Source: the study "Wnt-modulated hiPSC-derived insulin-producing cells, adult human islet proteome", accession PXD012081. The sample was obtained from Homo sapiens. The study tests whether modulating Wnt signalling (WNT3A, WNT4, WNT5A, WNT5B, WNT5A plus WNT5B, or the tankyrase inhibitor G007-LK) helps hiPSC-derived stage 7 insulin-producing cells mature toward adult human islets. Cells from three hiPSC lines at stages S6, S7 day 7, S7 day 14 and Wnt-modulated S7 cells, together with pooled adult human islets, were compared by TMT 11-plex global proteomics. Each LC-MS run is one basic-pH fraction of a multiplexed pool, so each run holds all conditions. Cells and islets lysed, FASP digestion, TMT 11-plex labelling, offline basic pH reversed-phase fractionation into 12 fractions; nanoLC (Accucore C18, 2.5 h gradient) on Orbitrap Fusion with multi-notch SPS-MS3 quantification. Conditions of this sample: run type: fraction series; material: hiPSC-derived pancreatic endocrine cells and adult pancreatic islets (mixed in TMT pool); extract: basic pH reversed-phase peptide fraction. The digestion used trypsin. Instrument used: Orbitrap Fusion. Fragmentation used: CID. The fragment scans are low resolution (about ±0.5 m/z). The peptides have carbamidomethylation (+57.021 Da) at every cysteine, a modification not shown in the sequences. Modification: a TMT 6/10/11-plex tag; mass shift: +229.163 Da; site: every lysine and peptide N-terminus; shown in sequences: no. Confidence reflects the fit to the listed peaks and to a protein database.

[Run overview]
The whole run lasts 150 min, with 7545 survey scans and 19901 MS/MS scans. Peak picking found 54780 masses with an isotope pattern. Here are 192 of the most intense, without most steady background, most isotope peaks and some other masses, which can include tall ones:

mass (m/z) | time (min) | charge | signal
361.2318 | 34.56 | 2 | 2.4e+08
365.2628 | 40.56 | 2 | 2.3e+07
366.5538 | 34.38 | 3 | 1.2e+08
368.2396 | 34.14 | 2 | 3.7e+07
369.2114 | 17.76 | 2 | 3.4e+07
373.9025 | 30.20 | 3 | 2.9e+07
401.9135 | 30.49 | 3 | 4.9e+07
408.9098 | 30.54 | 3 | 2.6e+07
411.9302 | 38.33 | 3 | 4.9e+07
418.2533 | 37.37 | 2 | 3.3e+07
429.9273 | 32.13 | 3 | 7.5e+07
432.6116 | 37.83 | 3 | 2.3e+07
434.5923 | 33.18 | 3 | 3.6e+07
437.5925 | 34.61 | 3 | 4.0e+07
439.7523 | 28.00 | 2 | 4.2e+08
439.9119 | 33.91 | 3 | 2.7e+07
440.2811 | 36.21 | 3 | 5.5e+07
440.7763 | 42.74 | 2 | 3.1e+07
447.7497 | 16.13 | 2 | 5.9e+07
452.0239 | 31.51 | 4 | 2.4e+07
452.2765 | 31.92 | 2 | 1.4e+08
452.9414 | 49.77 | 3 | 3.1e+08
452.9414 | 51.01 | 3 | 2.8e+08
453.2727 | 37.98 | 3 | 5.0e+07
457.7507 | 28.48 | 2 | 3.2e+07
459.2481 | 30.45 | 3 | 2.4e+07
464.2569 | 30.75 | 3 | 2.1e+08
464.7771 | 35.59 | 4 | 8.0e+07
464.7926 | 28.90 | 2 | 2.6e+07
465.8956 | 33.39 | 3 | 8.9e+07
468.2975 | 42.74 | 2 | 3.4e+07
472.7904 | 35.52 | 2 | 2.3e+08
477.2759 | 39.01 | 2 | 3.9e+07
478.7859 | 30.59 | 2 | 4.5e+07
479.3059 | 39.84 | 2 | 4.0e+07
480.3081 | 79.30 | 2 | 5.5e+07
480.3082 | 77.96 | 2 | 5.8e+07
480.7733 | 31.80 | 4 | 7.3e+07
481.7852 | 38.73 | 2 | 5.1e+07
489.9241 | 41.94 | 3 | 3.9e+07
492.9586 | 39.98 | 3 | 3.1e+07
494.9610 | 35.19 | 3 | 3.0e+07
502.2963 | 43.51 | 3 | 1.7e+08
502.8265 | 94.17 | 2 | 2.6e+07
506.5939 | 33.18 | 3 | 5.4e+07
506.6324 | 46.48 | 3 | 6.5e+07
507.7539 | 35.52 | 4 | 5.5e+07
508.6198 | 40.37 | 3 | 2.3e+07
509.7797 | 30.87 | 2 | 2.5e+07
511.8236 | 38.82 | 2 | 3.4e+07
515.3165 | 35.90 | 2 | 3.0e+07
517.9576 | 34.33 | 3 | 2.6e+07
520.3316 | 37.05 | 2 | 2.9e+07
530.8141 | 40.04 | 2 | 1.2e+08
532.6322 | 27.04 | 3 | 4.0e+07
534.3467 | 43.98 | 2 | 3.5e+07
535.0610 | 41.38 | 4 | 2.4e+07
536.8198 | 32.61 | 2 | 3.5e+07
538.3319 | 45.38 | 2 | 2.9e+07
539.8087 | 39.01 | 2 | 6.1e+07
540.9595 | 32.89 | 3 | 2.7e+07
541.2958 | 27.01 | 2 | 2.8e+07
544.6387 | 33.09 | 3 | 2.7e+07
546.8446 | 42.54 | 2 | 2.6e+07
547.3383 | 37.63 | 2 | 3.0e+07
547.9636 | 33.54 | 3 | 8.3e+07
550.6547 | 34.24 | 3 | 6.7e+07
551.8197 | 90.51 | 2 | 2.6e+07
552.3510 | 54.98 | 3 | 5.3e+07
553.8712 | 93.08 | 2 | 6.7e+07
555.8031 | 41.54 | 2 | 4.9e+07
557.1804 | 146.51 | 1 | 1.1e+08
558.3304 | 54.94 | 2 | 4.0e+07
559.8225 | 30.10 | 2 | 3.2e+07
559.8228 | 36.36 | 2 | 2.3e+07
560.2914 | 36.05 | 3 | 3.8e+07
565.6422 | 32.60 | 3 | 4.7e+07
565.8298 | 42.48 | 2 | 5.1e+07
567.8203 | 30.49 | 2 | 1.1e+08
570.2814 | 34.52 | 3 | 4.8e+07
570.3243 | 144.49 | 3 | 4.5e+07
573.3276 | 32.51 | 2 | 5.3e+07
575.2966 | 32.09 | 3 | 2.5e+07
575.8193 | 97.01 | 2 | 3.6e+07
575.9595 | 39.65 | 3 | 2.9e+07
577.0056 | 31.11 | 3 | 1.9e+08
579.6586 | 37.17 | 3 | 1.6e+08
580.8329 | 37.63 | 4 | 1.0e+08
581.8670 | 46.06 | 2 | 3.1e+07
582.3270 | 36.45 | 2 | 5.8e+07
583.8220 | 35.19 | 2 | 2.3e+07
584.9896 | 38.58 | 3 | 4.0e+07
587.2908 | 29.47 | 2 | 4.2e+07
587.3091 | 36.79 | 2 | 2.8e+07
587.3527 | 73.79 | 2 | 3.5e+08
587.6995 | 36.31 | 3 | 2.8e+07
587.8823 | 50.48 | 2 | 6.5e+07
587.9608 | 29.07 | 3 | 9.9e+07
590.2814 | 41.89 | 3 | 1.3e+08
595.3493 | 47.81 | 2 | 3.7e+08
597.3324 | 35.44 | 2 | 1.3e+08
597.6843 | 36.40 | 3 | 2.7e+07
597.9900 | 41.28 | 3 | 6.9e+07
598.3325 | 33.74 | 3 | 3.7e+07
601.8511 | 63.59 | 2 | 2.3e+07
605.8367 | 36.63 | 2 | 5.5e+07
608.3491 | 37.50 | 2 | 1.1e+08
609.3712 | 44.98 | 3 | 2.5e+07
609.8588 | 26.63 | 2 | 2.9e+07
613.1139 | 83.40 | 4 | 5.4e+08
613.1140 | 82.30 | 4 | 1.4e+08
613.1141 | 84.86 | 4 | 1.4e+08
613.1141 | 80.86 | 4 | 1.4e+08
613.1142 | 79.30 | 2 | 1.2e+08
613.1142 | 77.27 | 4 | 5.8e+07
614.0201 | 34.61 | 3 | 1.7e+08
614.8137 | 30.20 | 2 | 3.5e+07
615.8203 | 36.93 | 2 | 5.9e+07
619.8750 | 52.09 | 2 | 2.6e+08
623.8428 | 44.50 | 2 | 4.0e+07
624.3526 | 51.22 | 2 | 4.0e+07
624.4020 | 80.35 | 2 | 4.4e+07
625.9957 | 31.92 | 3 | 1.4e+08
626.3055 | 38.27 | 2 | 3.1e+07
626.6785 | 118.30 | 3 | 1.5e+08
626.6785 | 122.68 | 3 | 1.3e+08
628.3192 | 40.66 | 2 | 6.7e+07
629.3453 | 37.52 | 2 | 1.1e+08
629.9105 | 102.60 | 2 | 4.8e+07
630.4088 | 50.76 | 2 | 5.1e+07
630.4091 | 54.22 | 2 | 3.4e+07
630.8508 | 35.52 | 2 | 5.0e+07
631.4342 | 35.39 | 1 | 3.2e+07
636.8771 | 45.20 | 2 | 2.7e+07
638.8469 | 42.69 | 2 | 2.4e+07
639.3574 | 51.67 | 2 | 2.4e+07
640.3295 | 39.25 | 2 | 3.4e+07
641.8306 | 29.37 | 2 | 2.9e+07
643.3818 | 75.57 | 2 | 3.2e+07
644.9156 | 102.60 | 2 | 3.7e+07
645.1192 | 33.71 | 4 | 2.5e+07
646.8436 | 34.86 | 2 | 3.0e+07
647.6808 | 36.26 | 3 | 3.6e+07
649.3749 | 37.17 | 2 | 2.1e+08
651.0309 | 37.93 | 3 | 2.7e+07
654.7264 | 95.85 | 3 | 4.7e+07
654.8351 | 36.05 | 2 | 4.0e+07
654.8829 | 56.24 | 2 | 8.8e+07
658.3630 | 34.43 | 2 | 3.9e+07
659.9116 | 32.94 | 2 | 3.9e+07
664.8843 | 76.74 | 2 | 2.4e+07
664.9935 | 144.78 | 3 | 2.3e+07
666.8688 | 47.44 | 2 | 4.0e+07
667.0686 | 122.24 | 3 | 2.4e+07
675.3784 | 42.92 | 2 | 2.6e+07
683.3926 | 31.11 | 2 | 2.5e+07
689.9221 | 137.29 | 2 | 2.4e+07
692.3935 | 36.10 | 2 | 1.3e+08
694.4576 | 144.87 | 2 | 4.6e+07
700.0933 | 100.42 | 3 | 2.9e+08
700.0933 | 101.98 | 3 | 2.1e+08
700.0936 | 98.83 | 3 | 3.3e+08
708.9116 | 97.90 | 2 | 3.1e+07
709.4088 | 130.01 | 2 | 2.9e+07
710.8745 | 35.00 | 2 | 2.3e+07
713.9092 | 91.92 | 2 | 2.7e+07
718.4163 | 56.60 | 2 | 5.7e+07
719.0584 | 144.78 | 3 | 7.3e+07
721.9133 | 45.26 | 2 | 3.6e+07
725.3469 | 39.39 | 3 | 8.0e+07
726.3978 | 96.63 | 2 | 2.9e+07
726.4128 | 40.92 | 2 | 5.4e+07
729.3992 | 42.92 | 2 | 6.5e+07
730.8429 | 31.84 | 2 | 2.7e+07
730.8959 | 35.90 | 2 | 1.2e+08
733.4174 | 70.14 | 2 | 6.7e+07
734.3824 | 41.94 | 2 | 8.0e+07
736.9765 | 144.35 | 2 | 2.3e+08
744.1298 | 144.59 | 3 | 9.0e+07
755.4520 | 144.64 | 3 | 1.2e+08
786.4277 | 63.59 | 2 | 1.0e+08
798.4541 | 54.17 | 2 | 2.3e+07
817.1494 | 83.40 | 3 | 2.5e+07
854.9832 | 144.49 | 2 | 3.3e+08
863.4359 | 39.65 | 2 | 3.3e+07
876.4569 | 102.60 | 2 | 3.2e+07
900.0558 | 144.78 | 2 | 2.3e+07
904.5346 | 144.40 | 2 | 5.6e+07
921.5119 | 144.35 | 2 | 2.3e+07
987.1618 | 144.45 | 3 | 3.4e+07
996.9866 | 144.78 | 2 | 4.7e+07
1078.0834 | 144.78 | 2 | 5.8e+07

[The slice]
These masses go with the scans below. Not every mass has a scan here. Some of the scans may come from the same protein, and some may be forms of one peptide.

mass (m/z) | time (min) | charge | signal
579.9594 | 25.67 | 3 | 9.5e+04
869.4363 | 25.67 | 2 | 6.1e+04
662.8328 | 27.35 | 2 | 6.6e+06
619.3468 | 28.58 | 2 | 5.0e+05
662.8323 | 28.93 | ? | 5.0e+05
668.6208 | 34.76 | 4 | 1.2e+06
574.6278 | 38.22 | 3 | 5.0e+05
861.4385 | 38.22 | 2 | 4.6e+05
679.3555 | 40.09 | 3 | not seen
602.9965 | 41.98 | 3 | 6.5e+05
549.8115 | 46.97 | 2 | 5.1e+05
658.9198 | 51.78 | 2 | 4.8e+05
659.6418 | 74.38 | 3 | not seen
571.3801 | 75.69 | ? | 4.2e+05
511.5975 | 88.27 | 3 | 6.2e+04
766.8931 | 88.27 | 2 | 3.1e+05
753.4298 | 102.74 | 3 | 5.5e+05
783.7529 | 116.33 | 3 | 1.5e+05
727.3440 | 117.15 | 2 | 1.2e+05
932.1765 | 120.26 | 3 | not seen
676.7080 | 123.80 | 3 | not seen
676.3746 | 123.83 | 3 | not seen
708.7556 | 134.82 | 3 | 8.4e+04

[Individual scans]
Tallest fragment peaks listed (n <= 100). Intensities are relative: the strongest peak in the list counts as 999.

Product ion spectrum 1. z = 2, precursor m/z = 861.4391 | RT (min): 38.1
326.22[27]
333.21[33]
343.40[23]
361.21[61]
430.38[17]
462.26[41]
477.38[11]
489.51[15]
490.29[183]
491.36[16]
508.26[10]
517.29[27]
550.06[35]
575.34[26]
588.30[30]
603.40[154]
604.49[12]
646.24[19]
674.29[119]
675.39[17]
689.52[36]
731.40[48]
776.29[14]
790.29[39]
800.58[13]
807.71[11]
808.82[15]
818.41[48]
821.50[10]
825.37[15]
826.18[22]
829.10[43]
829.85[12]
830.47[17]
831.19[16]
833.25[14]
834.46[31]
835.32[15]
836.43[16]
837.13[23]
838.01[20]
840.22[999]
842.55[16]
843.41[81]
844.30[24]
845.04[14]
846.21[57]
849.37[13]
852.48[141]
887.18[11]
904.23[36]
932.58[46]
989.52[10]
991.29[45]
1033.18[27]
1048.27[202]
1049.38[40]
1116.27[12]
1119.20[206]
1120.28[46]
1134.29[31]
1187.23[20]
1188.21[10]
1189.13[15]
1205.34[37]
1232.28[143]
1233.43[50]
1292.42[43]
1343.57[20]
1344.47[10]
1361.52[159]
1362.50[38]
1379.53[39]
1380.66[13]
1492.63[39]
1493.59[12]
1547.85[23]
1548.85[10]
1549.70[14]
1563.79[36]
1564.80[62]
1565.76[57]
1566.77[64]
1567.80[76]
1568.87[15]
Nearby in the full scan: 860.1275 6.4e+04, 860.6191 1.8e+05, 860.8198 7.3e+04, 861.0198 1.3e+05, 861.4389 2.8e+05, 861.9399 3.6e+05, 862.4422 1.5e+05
Peptide call: MELAGSNTTASSPAR
Confidence: 0.99
Annotated peaks:
- y_12, 1119.20
- y_11, 1048.27
- b_2, 490.29
- y_14, 1361.52
- b_3, 603.40
- y_13, 1232.28
- prec-H2O²⁺, 852.48
- b_4, 674.29
- b_1, 361.21
- y_13 13C, 1233.43
- b_6, 818.41
- b_5, 731.40
- b_7, 932.58
- y_12 13C, 1120.28
- y_10, 991.29
- b_11, 1292.42
- a_2, 462.26
- y_11 13C, 1049.38
- b_12, 1379.53
- b_10, 1205.34
- a_1, 333.21
- b_9, 1134.29
- y_6, 588.30
- y_5, 517.29
- y_3-NH3, 326.22
- a_3, 575.34
- b_14, 1547.85
- b_4 13C, 675.39
- b_2 13C, 491.36
- b_12 13C, 1380.66
- b_3 13C, 604.49
- b_14 13C, 1548.85

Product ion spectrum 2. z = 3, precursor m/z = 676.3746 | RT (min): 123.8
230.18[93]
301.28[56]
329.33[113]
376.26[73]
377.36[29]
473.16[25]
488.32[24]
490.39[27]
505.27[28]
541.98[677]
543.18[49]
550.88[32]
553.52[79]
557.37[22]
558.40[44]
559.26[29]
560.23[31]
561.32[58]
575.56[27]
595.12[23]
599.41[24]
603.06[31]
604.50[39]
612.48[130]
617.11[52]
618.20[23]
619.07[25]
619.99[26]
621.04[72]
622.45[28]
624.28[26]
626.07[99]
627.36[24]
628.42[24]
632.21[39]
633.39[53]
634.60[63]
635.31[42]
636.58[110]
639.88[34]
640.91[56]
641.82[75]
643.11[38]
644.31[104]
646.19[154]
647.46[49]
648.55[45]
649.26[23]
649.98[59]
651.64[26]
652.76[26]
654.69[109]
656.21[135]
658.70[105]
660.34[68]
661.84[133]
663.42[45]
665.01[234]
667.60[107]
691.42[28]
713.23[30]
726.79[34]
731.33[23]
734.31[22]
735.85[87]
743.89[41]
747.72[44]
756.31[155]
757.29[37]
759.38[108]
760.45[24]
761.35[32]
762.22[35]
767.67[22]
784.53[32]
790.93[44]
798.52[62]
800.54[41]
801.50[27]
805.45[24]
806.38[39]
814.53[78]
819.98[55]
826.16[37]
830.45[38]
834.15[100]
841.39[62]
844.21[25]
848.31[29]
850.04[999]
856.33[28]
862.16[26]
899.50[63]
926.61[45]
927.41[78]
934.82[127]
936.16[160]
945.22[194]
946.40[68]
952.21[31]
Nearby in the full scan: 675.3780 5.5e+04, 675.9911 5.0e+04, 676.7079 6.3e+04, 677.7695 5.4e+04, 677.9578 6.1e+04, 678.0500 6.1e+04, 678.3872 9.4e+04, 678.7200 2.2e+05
Peptide call: VPMSSVDLGRPVQAWR
Confidence: 0.99
Annotated peaks:
- y_15²⁺, 850.04
- y_9²⁺, 541.98
- b_7, 945.22
- y_6, 756.31
- b_1, 329.33
- b_10²⁺, 636.58
- b_4, 644.31
- b_14²⁺, 834.15
- y_13²⁺, 735.85
- b_7 13C, 946.40
- b_6, 830.45
- y_6 13C, 757.29
- y_4, 560.23
- b_5, 731.33
- b_3, 557.37

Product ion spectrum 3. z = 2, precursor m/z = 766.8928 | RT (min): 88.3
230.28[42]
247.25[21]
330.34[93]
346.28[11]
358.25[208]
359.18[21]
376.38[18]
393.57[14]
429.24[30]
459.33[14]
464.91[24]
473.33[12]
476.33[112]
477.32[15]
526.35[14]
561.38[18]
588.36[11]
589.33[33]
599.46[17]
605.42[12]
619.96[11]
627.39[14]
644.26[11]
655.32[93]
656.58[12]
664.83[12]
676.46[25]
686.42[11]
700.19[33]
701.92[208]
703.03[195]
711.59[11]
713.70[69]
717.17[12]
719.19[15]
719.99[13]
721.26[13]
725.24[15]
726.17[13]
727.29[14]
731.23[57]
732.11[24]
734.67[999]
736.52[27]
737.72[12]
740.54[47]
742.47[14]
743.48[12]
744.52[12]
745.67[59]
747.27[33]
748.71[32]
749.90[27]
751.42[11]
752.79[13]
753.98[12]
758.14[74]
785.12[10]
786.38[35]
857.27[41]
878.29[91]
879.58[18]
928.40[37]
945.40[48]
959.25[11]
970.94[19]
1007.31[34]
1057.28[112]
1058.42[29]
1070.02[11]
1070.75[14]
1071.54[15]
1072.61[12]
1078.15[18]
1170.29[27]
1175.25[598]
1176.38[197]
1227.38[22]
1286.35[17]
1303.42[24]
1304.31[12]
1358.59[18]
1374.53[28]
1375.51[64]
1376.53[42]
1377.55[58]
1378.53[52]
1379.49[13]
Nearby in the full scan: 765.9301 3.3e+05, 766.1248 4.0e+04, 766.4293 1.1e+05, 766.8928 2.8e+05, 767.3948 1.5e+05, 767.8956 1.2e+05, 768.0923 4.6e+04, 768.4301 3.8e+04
Peptide call: QPAEMAAELGMR
Confidence: 0.99
Annotated peaks:
- y_11, 1175.25
- b_1, 358.25
- y_11 13C, 1176.38
- b_8, 1057.28
- y_4, 476.33
- b_4, 655.32
- a_1, 330.34
- y_8, 878.29
- b_6, 857.27
- b_7, 928.40
- b_5, 786.38
- y_9, 1007.31
- y_7, 747.27
- b_8 13C, 1058.42
- y_6, 676.46
- b_10, 1227.38
- b_1 13C, 359.18
- y_4 13C, 477.32

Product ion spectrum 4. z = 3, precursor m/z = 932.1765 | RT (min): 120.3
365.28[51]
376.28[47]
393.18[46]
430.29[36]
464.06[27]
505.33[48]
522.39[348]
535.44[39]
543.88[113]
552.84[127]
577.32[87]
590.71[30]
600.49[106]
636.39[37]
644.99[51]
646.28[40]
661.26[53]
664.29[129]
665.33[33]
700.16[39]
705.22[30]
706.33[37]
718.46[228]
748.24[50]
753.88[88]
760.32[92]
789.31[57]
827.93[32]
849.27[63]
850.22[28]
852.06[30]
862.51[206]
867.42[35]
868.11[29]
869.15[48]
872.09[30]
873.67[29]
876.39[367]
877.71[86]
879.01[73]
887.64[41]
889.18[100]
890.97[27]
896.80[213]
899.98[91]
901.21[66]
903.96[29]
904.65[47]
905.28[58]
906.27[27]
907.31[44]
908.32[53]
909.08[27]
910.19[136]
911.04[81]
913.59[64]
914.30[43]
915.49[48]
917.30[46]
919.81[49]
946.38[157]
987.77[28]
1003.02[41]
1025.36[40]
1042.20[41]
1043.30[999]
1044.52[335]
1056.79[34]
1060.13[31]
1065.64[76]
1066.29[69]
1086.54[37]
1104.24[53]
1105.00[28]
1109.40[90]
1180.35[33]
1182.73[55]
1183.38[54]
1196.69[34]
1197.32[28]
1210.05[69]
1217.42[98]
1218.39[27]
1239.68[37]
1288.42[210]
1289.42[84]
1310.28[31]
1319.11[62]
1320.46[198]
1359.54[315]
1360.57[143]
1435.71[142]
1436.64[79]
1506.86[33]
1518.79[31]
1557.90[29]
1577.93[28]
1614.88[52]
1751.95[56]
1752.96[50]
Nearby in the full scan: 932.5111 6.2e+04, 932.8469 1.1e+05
Peptide call: SLFSPQNTLAAPTGHPPTSGVEK
Confidence: 0.99
Annotated peaks:
- y_8, 1043.30
- b_15²⁺, 876.39
- y_8²⁺, 522.39
- b_11, 1359.54
- y_12²⁺, 718.46
- y_16²⁺, 896.80
- b_10, 1288.42
- y_11-H2O, 1320.46
- y_7, 946.38
- b_11 13C, 1360.57
- y_12, 1435.71
- b_4, 664.29
- b_8²⁺, 552.84
- b_6, 889.18
- b_9, 1217.42
- y_20²⁺, 1109.40
- y_13²⁺, 753.88
- b_3, 577.32
- b_10 13C, 1289.42
- y_12 13C, 1436.64
- b_22²⁺, 1210.05
- y_6, 849.27
- y_4, 661.26
- b_14, 1614.88
- y_5, 748.24
- y_2, 505.33
- y_1, 376.28
- b_4-H2O, 646.28
- y_8-H2O, 1025.36
- y_22²⁺, 1239.68
- b_2, 430.29
- b_4 13C, 665.33
- y_9, 1180.35
- y_6 13C, 850.22
- b_9 13C, 1218.39

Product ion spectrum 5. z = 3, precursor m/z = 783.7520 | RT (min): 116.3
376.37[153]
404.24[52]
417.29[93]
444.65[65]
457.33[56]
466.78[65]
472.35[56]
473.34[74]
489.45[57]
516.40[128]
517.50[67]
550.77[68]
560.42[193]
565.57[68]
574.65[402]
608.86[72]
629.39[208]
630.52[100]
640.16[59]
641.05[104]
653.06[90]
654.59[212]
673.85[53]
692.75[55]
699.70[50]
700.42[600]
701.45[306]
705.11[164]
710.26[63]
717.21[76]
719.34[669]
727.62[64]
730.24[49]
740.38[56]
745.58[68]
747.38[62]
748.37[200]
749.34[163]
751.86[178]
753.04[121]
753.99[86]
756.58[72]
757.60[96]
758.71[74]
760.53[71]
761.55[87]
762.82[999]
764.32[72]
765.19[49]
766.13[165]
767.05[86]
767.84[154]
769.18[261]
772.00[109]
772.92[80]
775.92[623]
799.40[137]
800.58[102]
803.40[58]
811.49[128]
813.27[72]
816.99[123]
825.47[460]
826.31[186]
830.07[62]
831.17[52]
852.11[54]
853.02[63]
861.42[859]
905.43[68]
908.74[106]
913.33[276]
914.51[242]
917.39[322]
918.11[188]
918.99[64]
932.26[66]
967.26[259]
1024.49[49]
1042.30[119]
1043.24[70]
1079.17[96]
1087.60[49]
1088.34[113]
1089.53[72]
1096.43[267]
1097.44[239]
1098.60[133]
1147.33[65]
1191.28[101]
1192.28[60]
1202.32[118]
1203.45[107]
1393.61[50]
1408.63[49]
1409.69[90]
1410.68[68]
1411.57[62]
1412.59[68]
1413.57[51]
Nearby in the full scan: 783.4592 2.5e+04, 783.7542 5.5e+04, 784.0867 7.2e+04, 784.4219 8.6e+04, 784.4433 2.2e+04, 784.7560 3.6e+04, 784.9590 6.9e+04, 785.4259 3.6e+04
Peptide call: ARPYLTSECENVALVLER
Confidence: 0.99
Annotated peaks:
- b_13²⁺, 861.42
- b_10²⁺, 719.34
- b_11²⁺, 775.92
- y_6, 700.42
- b_12²⁺, 825.47
- b_8²⁺, 574.65
- b_14²⁺, 917.39
- y_6 13C, 701.45
- b_15²⁺, 967.26
- b_9²⁺, 654.59
- y_5, 629.39
- y_7, 799.40
- y_4, 516.40
- b_17²⁺, 1088.34
- y_5 13C, 630.52
- b_17-H2O²⁺, 1079.17
- y_3, 417.29
- y_13²⁺, 760.53

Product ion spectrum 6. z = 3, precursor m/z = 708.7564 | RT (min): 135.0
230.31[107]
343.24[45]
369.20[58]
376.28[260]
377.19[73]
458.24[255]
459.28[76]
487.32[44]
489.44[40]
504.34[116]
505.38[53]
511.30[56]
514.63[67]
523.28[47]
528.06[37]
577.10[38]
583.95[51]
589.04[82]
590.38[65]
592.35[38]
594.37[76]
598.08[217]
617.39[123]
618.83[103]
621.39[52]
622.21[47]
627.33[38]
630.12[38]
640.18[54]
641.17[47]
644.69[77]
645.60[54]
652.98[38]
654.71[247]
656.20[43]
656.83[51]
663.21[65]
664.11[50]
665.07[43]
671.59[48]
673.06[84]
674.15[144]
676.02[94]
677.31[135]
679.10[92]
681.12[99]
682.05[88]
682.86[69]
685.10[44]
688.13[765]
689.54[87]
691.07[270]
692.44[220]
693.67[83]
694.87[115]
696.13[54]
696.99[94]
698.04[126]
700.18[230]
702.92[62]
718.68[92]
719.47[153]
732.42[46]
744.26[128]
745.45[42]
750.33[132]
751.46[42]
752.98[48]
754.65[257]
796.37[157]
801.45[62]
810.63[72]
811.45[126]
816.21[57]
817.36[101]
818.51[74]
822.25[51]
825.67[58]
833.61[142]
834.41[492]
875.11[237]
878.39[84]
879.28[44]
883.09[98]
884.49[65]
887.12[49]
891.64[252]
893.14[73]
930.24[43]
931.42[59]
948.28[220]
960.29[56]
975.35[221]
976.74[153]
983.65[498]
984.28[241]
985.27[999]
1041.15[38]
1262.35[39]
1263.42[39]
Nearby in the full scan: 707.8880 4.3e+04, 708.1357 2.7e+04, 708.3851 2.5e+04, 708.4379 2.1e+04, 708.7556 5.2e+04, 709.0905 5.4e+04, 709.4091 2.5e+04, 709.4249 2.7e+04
Peptide call: LDYESKLEALQK
Confidence: 0.99
Annotated peaks:
- y_8²⁺, 688.13
- y_10²⁺, 834.41
- y_1, 376.28
- b_9²⁺, 754.65
- b_2, 458.24
- y_11²⁺, 891.64
- b_7²⁺, 654.71
- b_11²⁺, 875.11
- b_6²⁺, 598.08
- b_4, 750.33
- b_10²⁺, 811.45
- y_3, 617.39
- y_2, 504.34
- y_5, 817.36
- y_8-H2O²⁺, 679.10
- b_2 13C, 459.28
- y_1 13C, 377.19
- y_2 13C, 505.38
- b_3, 621.39
- b_4-H2O, 732.42
- b_1, 343.24
- b_4 13C, 751.46

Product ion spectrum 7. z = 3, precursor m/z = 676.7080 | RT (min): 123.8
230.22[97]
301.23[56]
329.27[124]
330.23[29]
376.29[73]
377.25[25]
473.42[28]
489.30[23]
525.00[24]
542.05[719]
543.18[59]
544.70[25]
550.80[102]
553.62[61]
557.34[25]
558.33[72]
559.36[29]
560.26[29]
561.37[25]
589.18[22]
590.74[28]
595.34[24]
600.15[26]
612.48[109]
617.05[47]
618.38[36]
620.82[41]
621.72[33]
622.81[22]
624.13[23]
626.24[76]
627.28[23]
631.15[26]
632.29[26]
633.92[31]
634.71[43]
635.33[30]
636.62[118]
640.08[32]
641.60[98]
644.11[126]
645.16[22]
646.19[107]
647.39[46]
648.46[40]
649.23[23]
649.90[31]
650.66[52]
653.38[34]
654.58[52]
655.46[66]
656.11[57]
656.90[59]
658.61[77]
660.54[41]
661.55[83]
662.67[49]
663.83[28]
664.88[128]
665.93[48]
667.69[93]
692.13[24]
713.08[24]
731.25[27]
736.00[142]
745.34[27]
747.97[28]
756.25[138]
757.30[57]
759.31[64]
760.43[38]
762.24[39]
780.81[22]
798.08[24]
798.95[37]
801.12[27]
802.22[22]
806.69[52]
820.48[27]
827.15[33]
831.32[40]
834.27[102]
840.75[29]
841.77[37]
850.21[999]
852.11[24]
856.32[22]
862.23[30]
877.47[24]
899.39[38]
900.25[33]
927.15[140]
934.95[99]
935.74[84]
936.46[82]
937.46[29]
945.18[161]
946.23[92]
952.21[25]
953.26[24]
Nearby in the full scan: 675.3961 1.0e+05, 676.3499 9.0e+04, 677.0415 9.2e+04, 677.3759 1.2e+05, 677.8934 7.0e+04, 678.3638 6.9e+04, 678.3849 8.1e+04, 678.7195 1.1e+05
Peptide call: VPMSSVDLGRPVQAWR with an M+1 precursor
Confidence: 0.99
Annotated peaks:
- y_15²⁺, 850.21
- y_9²⁺ or y_4-H2O, 542.05
- b_7, 945.18
- y_13²⁺, 736.00
- b_15²⁺, 927.15
- y_6, 756.25
- b_4, 644.11
- b_1, 329.27
- b_10²⁺, 636.62
- b_14²⁺, 834.27
- b_7 13C, 946.23
- y_6 13C, 757.30
- b_5, 731.25
- b_4 13C, 645.16

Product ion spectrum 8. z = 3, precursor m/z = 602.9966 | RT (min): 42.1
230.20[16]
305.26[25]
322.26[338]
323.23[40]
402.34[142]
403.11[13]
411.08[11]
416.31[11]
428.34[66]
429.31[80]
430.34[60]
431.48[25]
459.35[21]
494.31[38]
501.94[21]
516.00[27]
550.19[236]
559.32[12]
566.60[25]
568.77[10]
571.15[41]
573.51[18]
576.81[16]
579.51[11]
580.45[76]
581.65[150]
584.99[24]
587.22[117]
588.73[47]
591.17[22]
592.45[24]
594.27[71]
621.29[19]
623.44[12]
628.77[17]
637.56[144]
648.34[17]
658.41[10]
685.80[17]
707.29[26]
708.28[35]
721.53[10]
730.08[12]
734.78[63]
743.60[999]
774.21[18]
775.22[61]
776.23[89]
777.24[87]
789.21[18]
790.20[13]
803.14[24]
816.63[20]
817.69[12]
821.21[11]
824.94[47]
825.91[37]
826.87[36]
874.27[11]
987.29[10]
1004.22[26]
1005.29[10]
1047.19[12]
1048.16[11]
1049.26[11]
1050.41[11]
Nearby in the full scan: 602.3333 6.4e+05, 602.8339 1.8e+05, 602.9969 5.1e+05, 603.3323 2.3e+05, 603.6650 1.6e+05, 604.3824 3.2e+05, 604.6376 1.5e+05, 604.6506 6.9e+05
Peptide call: TKDNLENPDFR
Confidence: 0.99
Annotated peaks:
- b_9²⁺, 743.60
- y_2, 322.26
- b_7²⁺, 637.56
- b_3²⁺, 402.34
- b_6²⁺, 580.45
- b_5²⁺, 516.00
- b_4²⁺, 459.35

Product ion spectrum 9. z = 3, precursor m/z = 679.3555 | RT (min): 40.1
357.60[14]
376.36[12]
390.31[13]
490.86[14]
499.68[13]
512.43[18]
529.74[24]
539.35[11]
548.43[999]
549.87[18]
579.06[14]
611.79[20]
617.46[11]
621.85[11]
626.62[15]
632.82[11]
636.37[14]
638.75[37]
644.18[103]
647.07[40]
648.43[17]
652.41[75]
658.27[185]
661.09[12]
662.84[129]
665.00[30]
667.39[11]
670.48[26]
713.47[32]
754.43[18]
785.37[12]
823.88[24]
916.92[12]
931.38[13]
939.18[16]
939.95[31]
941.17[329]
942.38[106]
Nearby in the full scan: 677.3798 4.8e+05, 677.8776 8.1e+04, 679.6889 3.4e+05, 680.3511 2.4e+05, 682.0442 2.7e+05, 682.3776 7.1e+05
Peptide call: TEKYDPMPPESQR
Confidence: 0.90
Annotated peaks:
- b_5²⁺, 548.43
- y_8, 941.17
- b_7²⁺, 662.84
- y_6, 713.47
- b_10²⁺, 823.88

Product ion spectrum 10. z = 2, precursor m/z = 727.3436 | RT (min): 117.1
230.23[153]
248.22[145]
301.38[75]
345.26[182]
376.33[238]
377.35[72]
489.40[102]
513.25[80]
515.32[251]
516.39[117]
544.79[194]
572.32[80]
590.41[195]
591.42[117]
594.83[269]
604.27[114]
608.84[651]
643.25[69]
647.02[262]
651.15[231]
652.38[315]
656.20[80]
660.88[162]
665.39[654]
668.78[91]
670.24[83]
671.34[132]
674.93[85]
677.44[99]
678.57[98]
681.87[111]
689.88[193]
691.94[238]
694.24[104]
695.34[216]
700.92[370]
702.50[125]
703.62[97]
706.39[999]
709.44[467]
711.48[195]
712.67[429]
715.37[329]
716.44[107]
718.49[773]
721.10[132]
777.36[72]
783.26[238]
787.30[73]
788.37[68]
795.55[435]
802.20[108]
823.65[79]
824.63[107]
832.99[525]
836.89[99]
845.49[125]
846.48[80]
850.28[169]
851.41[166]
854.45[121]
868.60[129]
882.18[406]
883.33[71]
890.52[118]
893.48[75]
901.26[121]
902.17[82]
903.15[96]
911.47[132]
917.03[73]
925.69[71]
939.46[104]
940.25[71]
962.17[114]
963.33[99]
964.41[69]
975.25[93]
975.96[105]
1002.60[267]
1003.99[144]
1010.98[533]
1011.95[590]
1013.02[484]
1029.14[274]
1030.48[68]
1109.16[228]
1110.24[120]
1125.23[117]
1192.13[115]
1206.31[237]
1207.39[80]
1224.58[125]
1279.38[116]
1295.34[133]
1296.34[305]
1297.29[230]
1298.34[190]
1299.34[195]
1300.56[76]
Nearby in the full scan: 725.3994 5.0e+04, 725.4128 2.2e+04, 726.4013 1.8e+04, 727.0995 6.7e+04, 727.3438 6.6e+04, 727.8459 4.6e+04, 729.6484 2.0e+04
Peptide call: DFCMVFYSR
Confidence: 0.90
Annotated peaks:
- prec-H2O²⁺, 718.49
- b_5, 882.18
- b_3, 652.38
- b_4, 783.26
- b_1, 345.26
- y_5, 671.34
- b_8, 1279.38
- y_7, 962.17
- y_6, 802.20
- y_4, 572.32
- b_5 13C, 883.33

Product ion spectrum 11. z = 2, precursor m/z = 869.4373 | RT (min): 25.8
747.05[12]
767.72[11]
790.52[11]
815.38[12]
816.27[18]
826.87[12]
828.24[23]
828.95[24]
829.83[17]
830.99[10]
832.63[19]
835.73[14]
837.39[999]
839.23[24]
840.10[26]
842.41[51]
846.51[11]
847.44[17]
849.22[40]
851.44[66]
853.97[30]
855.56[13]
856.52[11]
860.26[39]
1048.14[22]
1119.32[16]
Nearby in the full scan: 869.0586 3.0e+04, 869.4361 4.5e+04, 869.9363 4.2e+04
Peptide call: M(ox)ELAGSNTTASSPAR
Confidence: 0.90
Annotated peaks:
- prec-H2O²⁺, 860.26
- y_11, 1048.14

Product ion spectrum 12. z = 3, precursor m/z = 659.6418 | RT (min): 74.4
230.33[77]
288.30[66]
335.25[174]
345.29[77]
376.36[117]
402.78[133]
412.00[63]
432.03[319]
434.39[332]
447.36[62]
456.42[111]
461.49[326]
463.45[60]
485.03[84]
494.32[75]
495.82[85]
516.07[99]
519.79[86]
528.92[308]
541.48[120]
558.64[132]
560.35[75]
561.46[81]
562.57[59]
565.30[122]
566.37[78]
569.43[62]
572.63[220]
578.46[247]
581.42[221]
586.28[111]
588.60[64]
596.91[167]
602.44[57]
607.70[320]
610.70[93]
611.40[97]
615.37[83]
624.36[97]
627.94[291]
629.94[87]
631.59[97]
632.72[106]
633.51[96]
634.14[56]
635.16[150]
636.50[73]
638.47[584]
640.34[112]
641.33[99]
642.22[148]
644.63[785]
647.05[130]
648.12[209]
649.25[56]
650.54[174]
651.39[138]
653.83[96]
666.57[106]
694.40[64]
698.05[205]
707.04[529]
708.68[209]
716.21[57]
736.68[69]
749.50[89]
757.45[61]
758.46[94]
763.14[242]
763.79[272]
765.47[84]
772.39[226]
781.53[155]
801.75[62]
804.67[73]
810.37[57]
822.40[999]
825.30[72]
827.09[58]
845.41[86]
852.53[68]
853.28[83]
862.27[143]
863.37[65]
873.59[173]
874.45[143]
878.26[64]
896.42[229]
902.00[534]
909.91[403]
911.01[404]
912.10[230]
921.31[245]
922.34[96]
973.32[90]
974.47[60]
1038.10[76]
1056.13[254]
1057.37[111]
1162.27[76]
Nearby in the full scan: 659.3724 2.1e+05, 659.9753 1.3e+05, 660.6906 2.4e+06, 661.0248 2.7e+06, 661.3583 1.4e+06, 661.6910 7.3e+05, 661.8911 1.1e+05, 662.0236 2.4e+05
Peptide call: TYISQVCDDTMVCR
Confidence: 0.99
Annotated peaks:
- b_13²⁺, 902.00
- b_10²⁺, 707.04
- y_3, 434.39
- b_6²⁺, 461.49
- y_8²⁺, 528.92
- y_9²⁺, 578.46
- y_7, 896.42
- b_11²⁺, 772.39
- b_10-H2O²⁺, 698.05
- y_2, 335.25
- y_6, 781.53
- y_10²⁺, 642.22
- y_4, 565.30
- b_7²⁺, 541.48
- prec-H2O³⁺, 653.83
- b_2, 494.32
- b_4, 694.40

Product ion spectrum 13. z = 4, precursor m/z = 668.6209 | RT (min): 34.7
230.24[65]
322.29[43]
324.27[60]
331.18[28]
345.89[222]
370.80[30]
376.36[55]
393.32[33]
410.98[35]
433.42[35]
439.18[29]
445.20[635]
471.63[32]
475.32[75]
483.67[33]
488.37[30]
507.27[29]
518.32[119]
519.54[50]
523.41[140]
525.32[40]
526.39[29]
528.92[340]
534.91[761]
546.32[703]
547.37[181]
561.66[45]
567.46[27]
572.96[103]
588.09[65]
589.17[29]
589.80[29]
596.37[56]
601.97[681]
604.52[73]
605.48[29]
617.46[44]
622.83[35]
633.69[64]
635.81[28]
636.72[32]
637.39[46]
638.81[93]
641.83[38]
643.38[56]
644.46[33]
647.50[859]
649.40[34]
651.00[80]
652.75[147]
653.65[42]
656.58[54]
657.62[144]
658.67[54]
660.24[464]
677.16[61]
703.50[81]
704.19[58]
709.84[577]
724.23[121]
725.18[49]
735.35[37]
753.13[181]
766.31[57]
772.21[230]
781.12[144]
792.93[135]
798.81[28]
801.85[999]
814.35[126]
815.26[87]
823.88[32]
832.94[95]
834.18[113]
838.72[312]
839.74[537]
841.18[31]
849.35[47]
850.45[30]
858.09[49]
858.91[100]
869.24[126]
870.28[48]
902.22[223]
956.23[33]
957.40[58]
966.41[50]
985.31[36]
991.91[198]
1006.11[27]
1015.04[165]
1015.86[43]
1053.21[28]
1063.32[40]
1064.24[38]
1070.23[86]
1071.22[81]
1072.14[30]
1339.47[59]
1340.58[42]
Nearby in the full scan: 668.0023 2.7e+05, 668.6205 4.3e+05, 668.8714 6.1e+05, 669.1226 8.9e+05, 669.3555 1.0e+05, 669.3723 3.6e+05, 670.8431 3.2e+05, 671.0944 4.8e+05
Peptide call: TSGAPPESNPGDVKGEGTRK
Confidence: 0.99
Annotated peaks:
- y_11²⁺, 801.85
- y_11³⁺, 534.91
- b_4, 546.32
- y_13³⁺, 601.97
- y_16³⁺, 709.84
- y_13²⁺, 902.22
- y_4²⁺, 345.89
- b_16²⁺, 991.91
- y_10²⁺, 753.13
- b_4 13C, 547.37
- y_15²⁺, 1015.04
- y_19³⁺, 781.12
- y_11-NH3²⁺ or y_11-H2O²⁺, 792.93
- b_7, 869.24
- a_4, 518.32
- y_12³⁺, 572.96
- y_12²⁺, 858.91
- b_3, 475.32
- b_5, 643.38
- y_1, 376.36
- b_7 13C, 870.28
- b_1, 331.18

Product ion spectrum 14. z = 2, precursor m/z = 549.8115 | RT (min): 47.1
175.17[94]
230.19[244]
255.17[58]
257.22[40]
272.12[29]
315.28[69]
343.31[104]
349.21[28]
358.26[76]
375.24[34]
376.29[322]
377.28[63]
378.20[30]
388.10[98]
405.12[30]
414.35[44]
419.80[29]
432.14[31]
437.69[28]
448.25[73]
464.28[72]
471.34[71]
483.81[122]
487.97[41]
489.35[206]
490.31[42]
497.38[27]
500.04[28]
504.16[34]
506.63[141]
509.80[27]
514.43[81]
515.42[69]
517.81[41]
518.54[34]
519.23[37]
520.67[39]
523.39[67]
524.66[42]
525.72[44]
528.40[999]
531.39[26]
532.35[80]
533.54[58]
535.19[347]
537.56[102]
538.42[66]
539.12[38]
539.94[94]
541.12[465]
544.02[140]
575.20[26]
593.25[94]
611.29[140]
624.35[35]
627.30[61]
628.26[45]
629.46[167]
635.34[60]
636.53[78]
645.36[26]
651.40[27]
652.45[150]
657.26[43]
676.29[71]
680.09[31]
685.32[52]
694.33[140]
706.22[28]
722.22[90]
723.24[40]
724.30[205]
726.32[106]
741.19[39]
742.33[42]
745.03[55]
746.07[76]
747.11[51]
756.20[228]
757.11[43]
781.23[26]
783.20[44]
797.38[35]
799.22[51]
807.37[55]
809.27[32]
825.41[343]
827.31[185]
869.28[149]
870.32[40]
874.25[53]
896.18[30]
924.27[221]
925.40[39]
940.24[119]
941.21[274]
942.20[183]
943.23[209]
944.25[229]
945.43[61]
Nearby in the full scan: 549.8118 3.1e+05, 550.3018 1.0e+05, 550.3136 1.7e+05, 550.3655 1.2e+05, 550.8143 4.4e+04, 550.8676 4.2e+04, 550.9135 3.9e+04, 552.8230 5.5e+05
Peptide call: LYSTMVR
Confidence: 0.95
Annotated peaks:
- prec-H2O²⁺, 541.12
- b_5, 825.41
- y_6, 756.20
- b_6, 924.27
- b_4, 694.33
- b_1, 343.31
- y_3-NH3, 388.10
- y_1, 175.17
- y_5 or b_3, 593.25
- b_4-H2O, 676.29
- a_1, 315.28
- b_5-H2O, 807.37
- y_6 13C, 757.11
- b_6 13C, 925.40
- y_3, 405.12

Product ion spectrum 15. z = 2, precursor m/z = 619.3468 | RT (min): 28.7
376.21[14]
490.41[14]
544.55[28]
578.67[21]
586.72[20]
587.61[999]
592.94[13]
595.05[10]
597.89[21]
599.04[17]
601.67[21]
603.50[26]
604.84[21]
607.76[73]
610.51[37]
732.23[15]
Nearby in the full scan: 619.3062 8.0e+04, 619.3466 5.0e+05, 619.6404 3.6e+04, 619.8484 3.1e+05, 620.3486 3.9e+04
Peptide call: M(ox)EEAVGK
Confidence: 0.70
Annotated peaks:
- prec-H2O²⁺, 610.51
- y_4, 603.50
- y_1, 376.21

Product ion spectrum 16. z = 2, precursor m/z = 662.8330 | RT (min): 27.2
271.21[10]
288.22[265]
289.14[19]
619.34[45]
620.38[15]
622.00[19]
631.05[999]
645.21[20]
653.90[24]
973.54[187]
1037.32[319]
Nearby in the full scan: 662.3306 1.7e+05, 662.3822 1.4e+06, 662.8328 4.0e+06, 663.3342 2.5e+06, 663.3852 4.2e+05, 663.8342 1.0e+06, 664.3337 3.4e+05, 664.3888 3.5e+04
Peptide call: TM(ox)VCAGGDIR
Confidence: 0.60
Annotated peaks:
- b_8, 1037.32
- y_2, 288.22
- prec-H2O²⁺, 653.90
- y_2-NH3, 271.21

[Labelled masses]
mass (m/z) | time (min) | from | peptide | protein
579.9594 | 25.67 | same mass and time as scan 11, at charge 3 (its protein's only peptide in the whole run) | M(ox)ELAGSNTTASSPAR | BAZ2A (rests on one peptide)
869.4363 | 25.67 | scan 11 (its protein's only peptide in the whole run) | M(ox)ELAGSNTTASSPAR | BAZ2A (rests on one peptide)
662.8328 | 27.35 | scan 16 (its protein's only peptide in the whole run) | TM(ox)VCAGGDIR (uncertain) | CELA3B, if the peptide is right (rests on one peptide)
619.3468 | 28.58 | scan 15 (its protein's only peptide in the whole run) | M(ox)EEAVGK (uncertain) | ARK2N, if the peptide is right (rests on one peptide)
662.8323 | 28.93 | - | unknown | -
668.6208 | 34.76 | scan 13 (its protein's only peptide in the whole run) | TSGAPPESNPGDVKGEGTRK | NFASC (rests on one peptide)
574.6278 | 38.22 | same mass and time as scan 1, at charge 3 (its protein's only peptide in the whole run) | MELAGSNTTASSPAR | BAZ2A (rests on one peptide)
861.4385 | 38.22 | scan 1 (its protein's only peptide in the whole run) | MELAGSNTTASSPAR | BAZ2A (rests on one peptide)
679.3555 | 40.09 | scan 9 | TEKYDPMPPESQR | PLCG2
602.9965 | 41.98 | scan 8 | TKDNLENPDFR | PLCG2
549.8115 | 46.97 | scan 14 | LYSTMVR | ARID1A
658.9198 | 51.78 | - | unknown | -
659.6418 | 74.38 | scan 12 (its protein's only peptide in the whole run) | TYISQVCDDTMVCR | ARMCX1 (rests on one peptide)
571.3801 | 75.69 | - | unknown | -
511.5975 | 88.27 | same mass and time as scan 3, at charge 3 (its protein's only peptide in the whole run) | QPAEMAAELGMR | PLEKHJ1 (rests on one peptide)
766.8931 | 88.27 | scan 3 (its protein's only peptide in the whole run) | QPAEMAAELGMR | PLEKHJ1 (rests on one peptide)
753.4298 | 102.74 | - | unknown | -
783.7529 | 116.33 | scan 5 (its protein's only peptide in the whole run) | ARPYLTSECENVALVLER | ZNF292 (rests on one peptide)
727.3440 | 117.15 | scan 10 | DFCMVFYSR | KIF1A
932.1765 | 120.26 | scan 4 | SLFSPQNTLAAPTGHPPTSGVEK | RPRD2
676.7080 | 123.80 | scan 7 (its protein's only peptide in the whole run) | VPMSSVDLGRPVQAWR with an M+1 precursor | SYT5 (rests on one peptide)
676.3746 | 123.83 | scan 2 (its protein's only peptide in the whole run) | VPMSSVDLGRPVQAWR | SYT5 (rests on one peptide)
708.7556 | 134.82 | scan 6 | LDYESKLEALQK | KIF1A

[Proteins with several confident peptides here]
- Scans 6 and 10: 2 peptides of Kinesin-like protein KIF1A (KIF1A, Q12756). These scans cover residues 665-676 and 1286-1294 of its 1690 residues.
- Scans 8 and 9: 2 peptides of 1-phosphatidylinositol 4,5-bisphosphate phosphodiesterase gamma-2 (PLCG2, P16885). These scans cover residues 943-953 and 1045-1057 of its 1265 residues.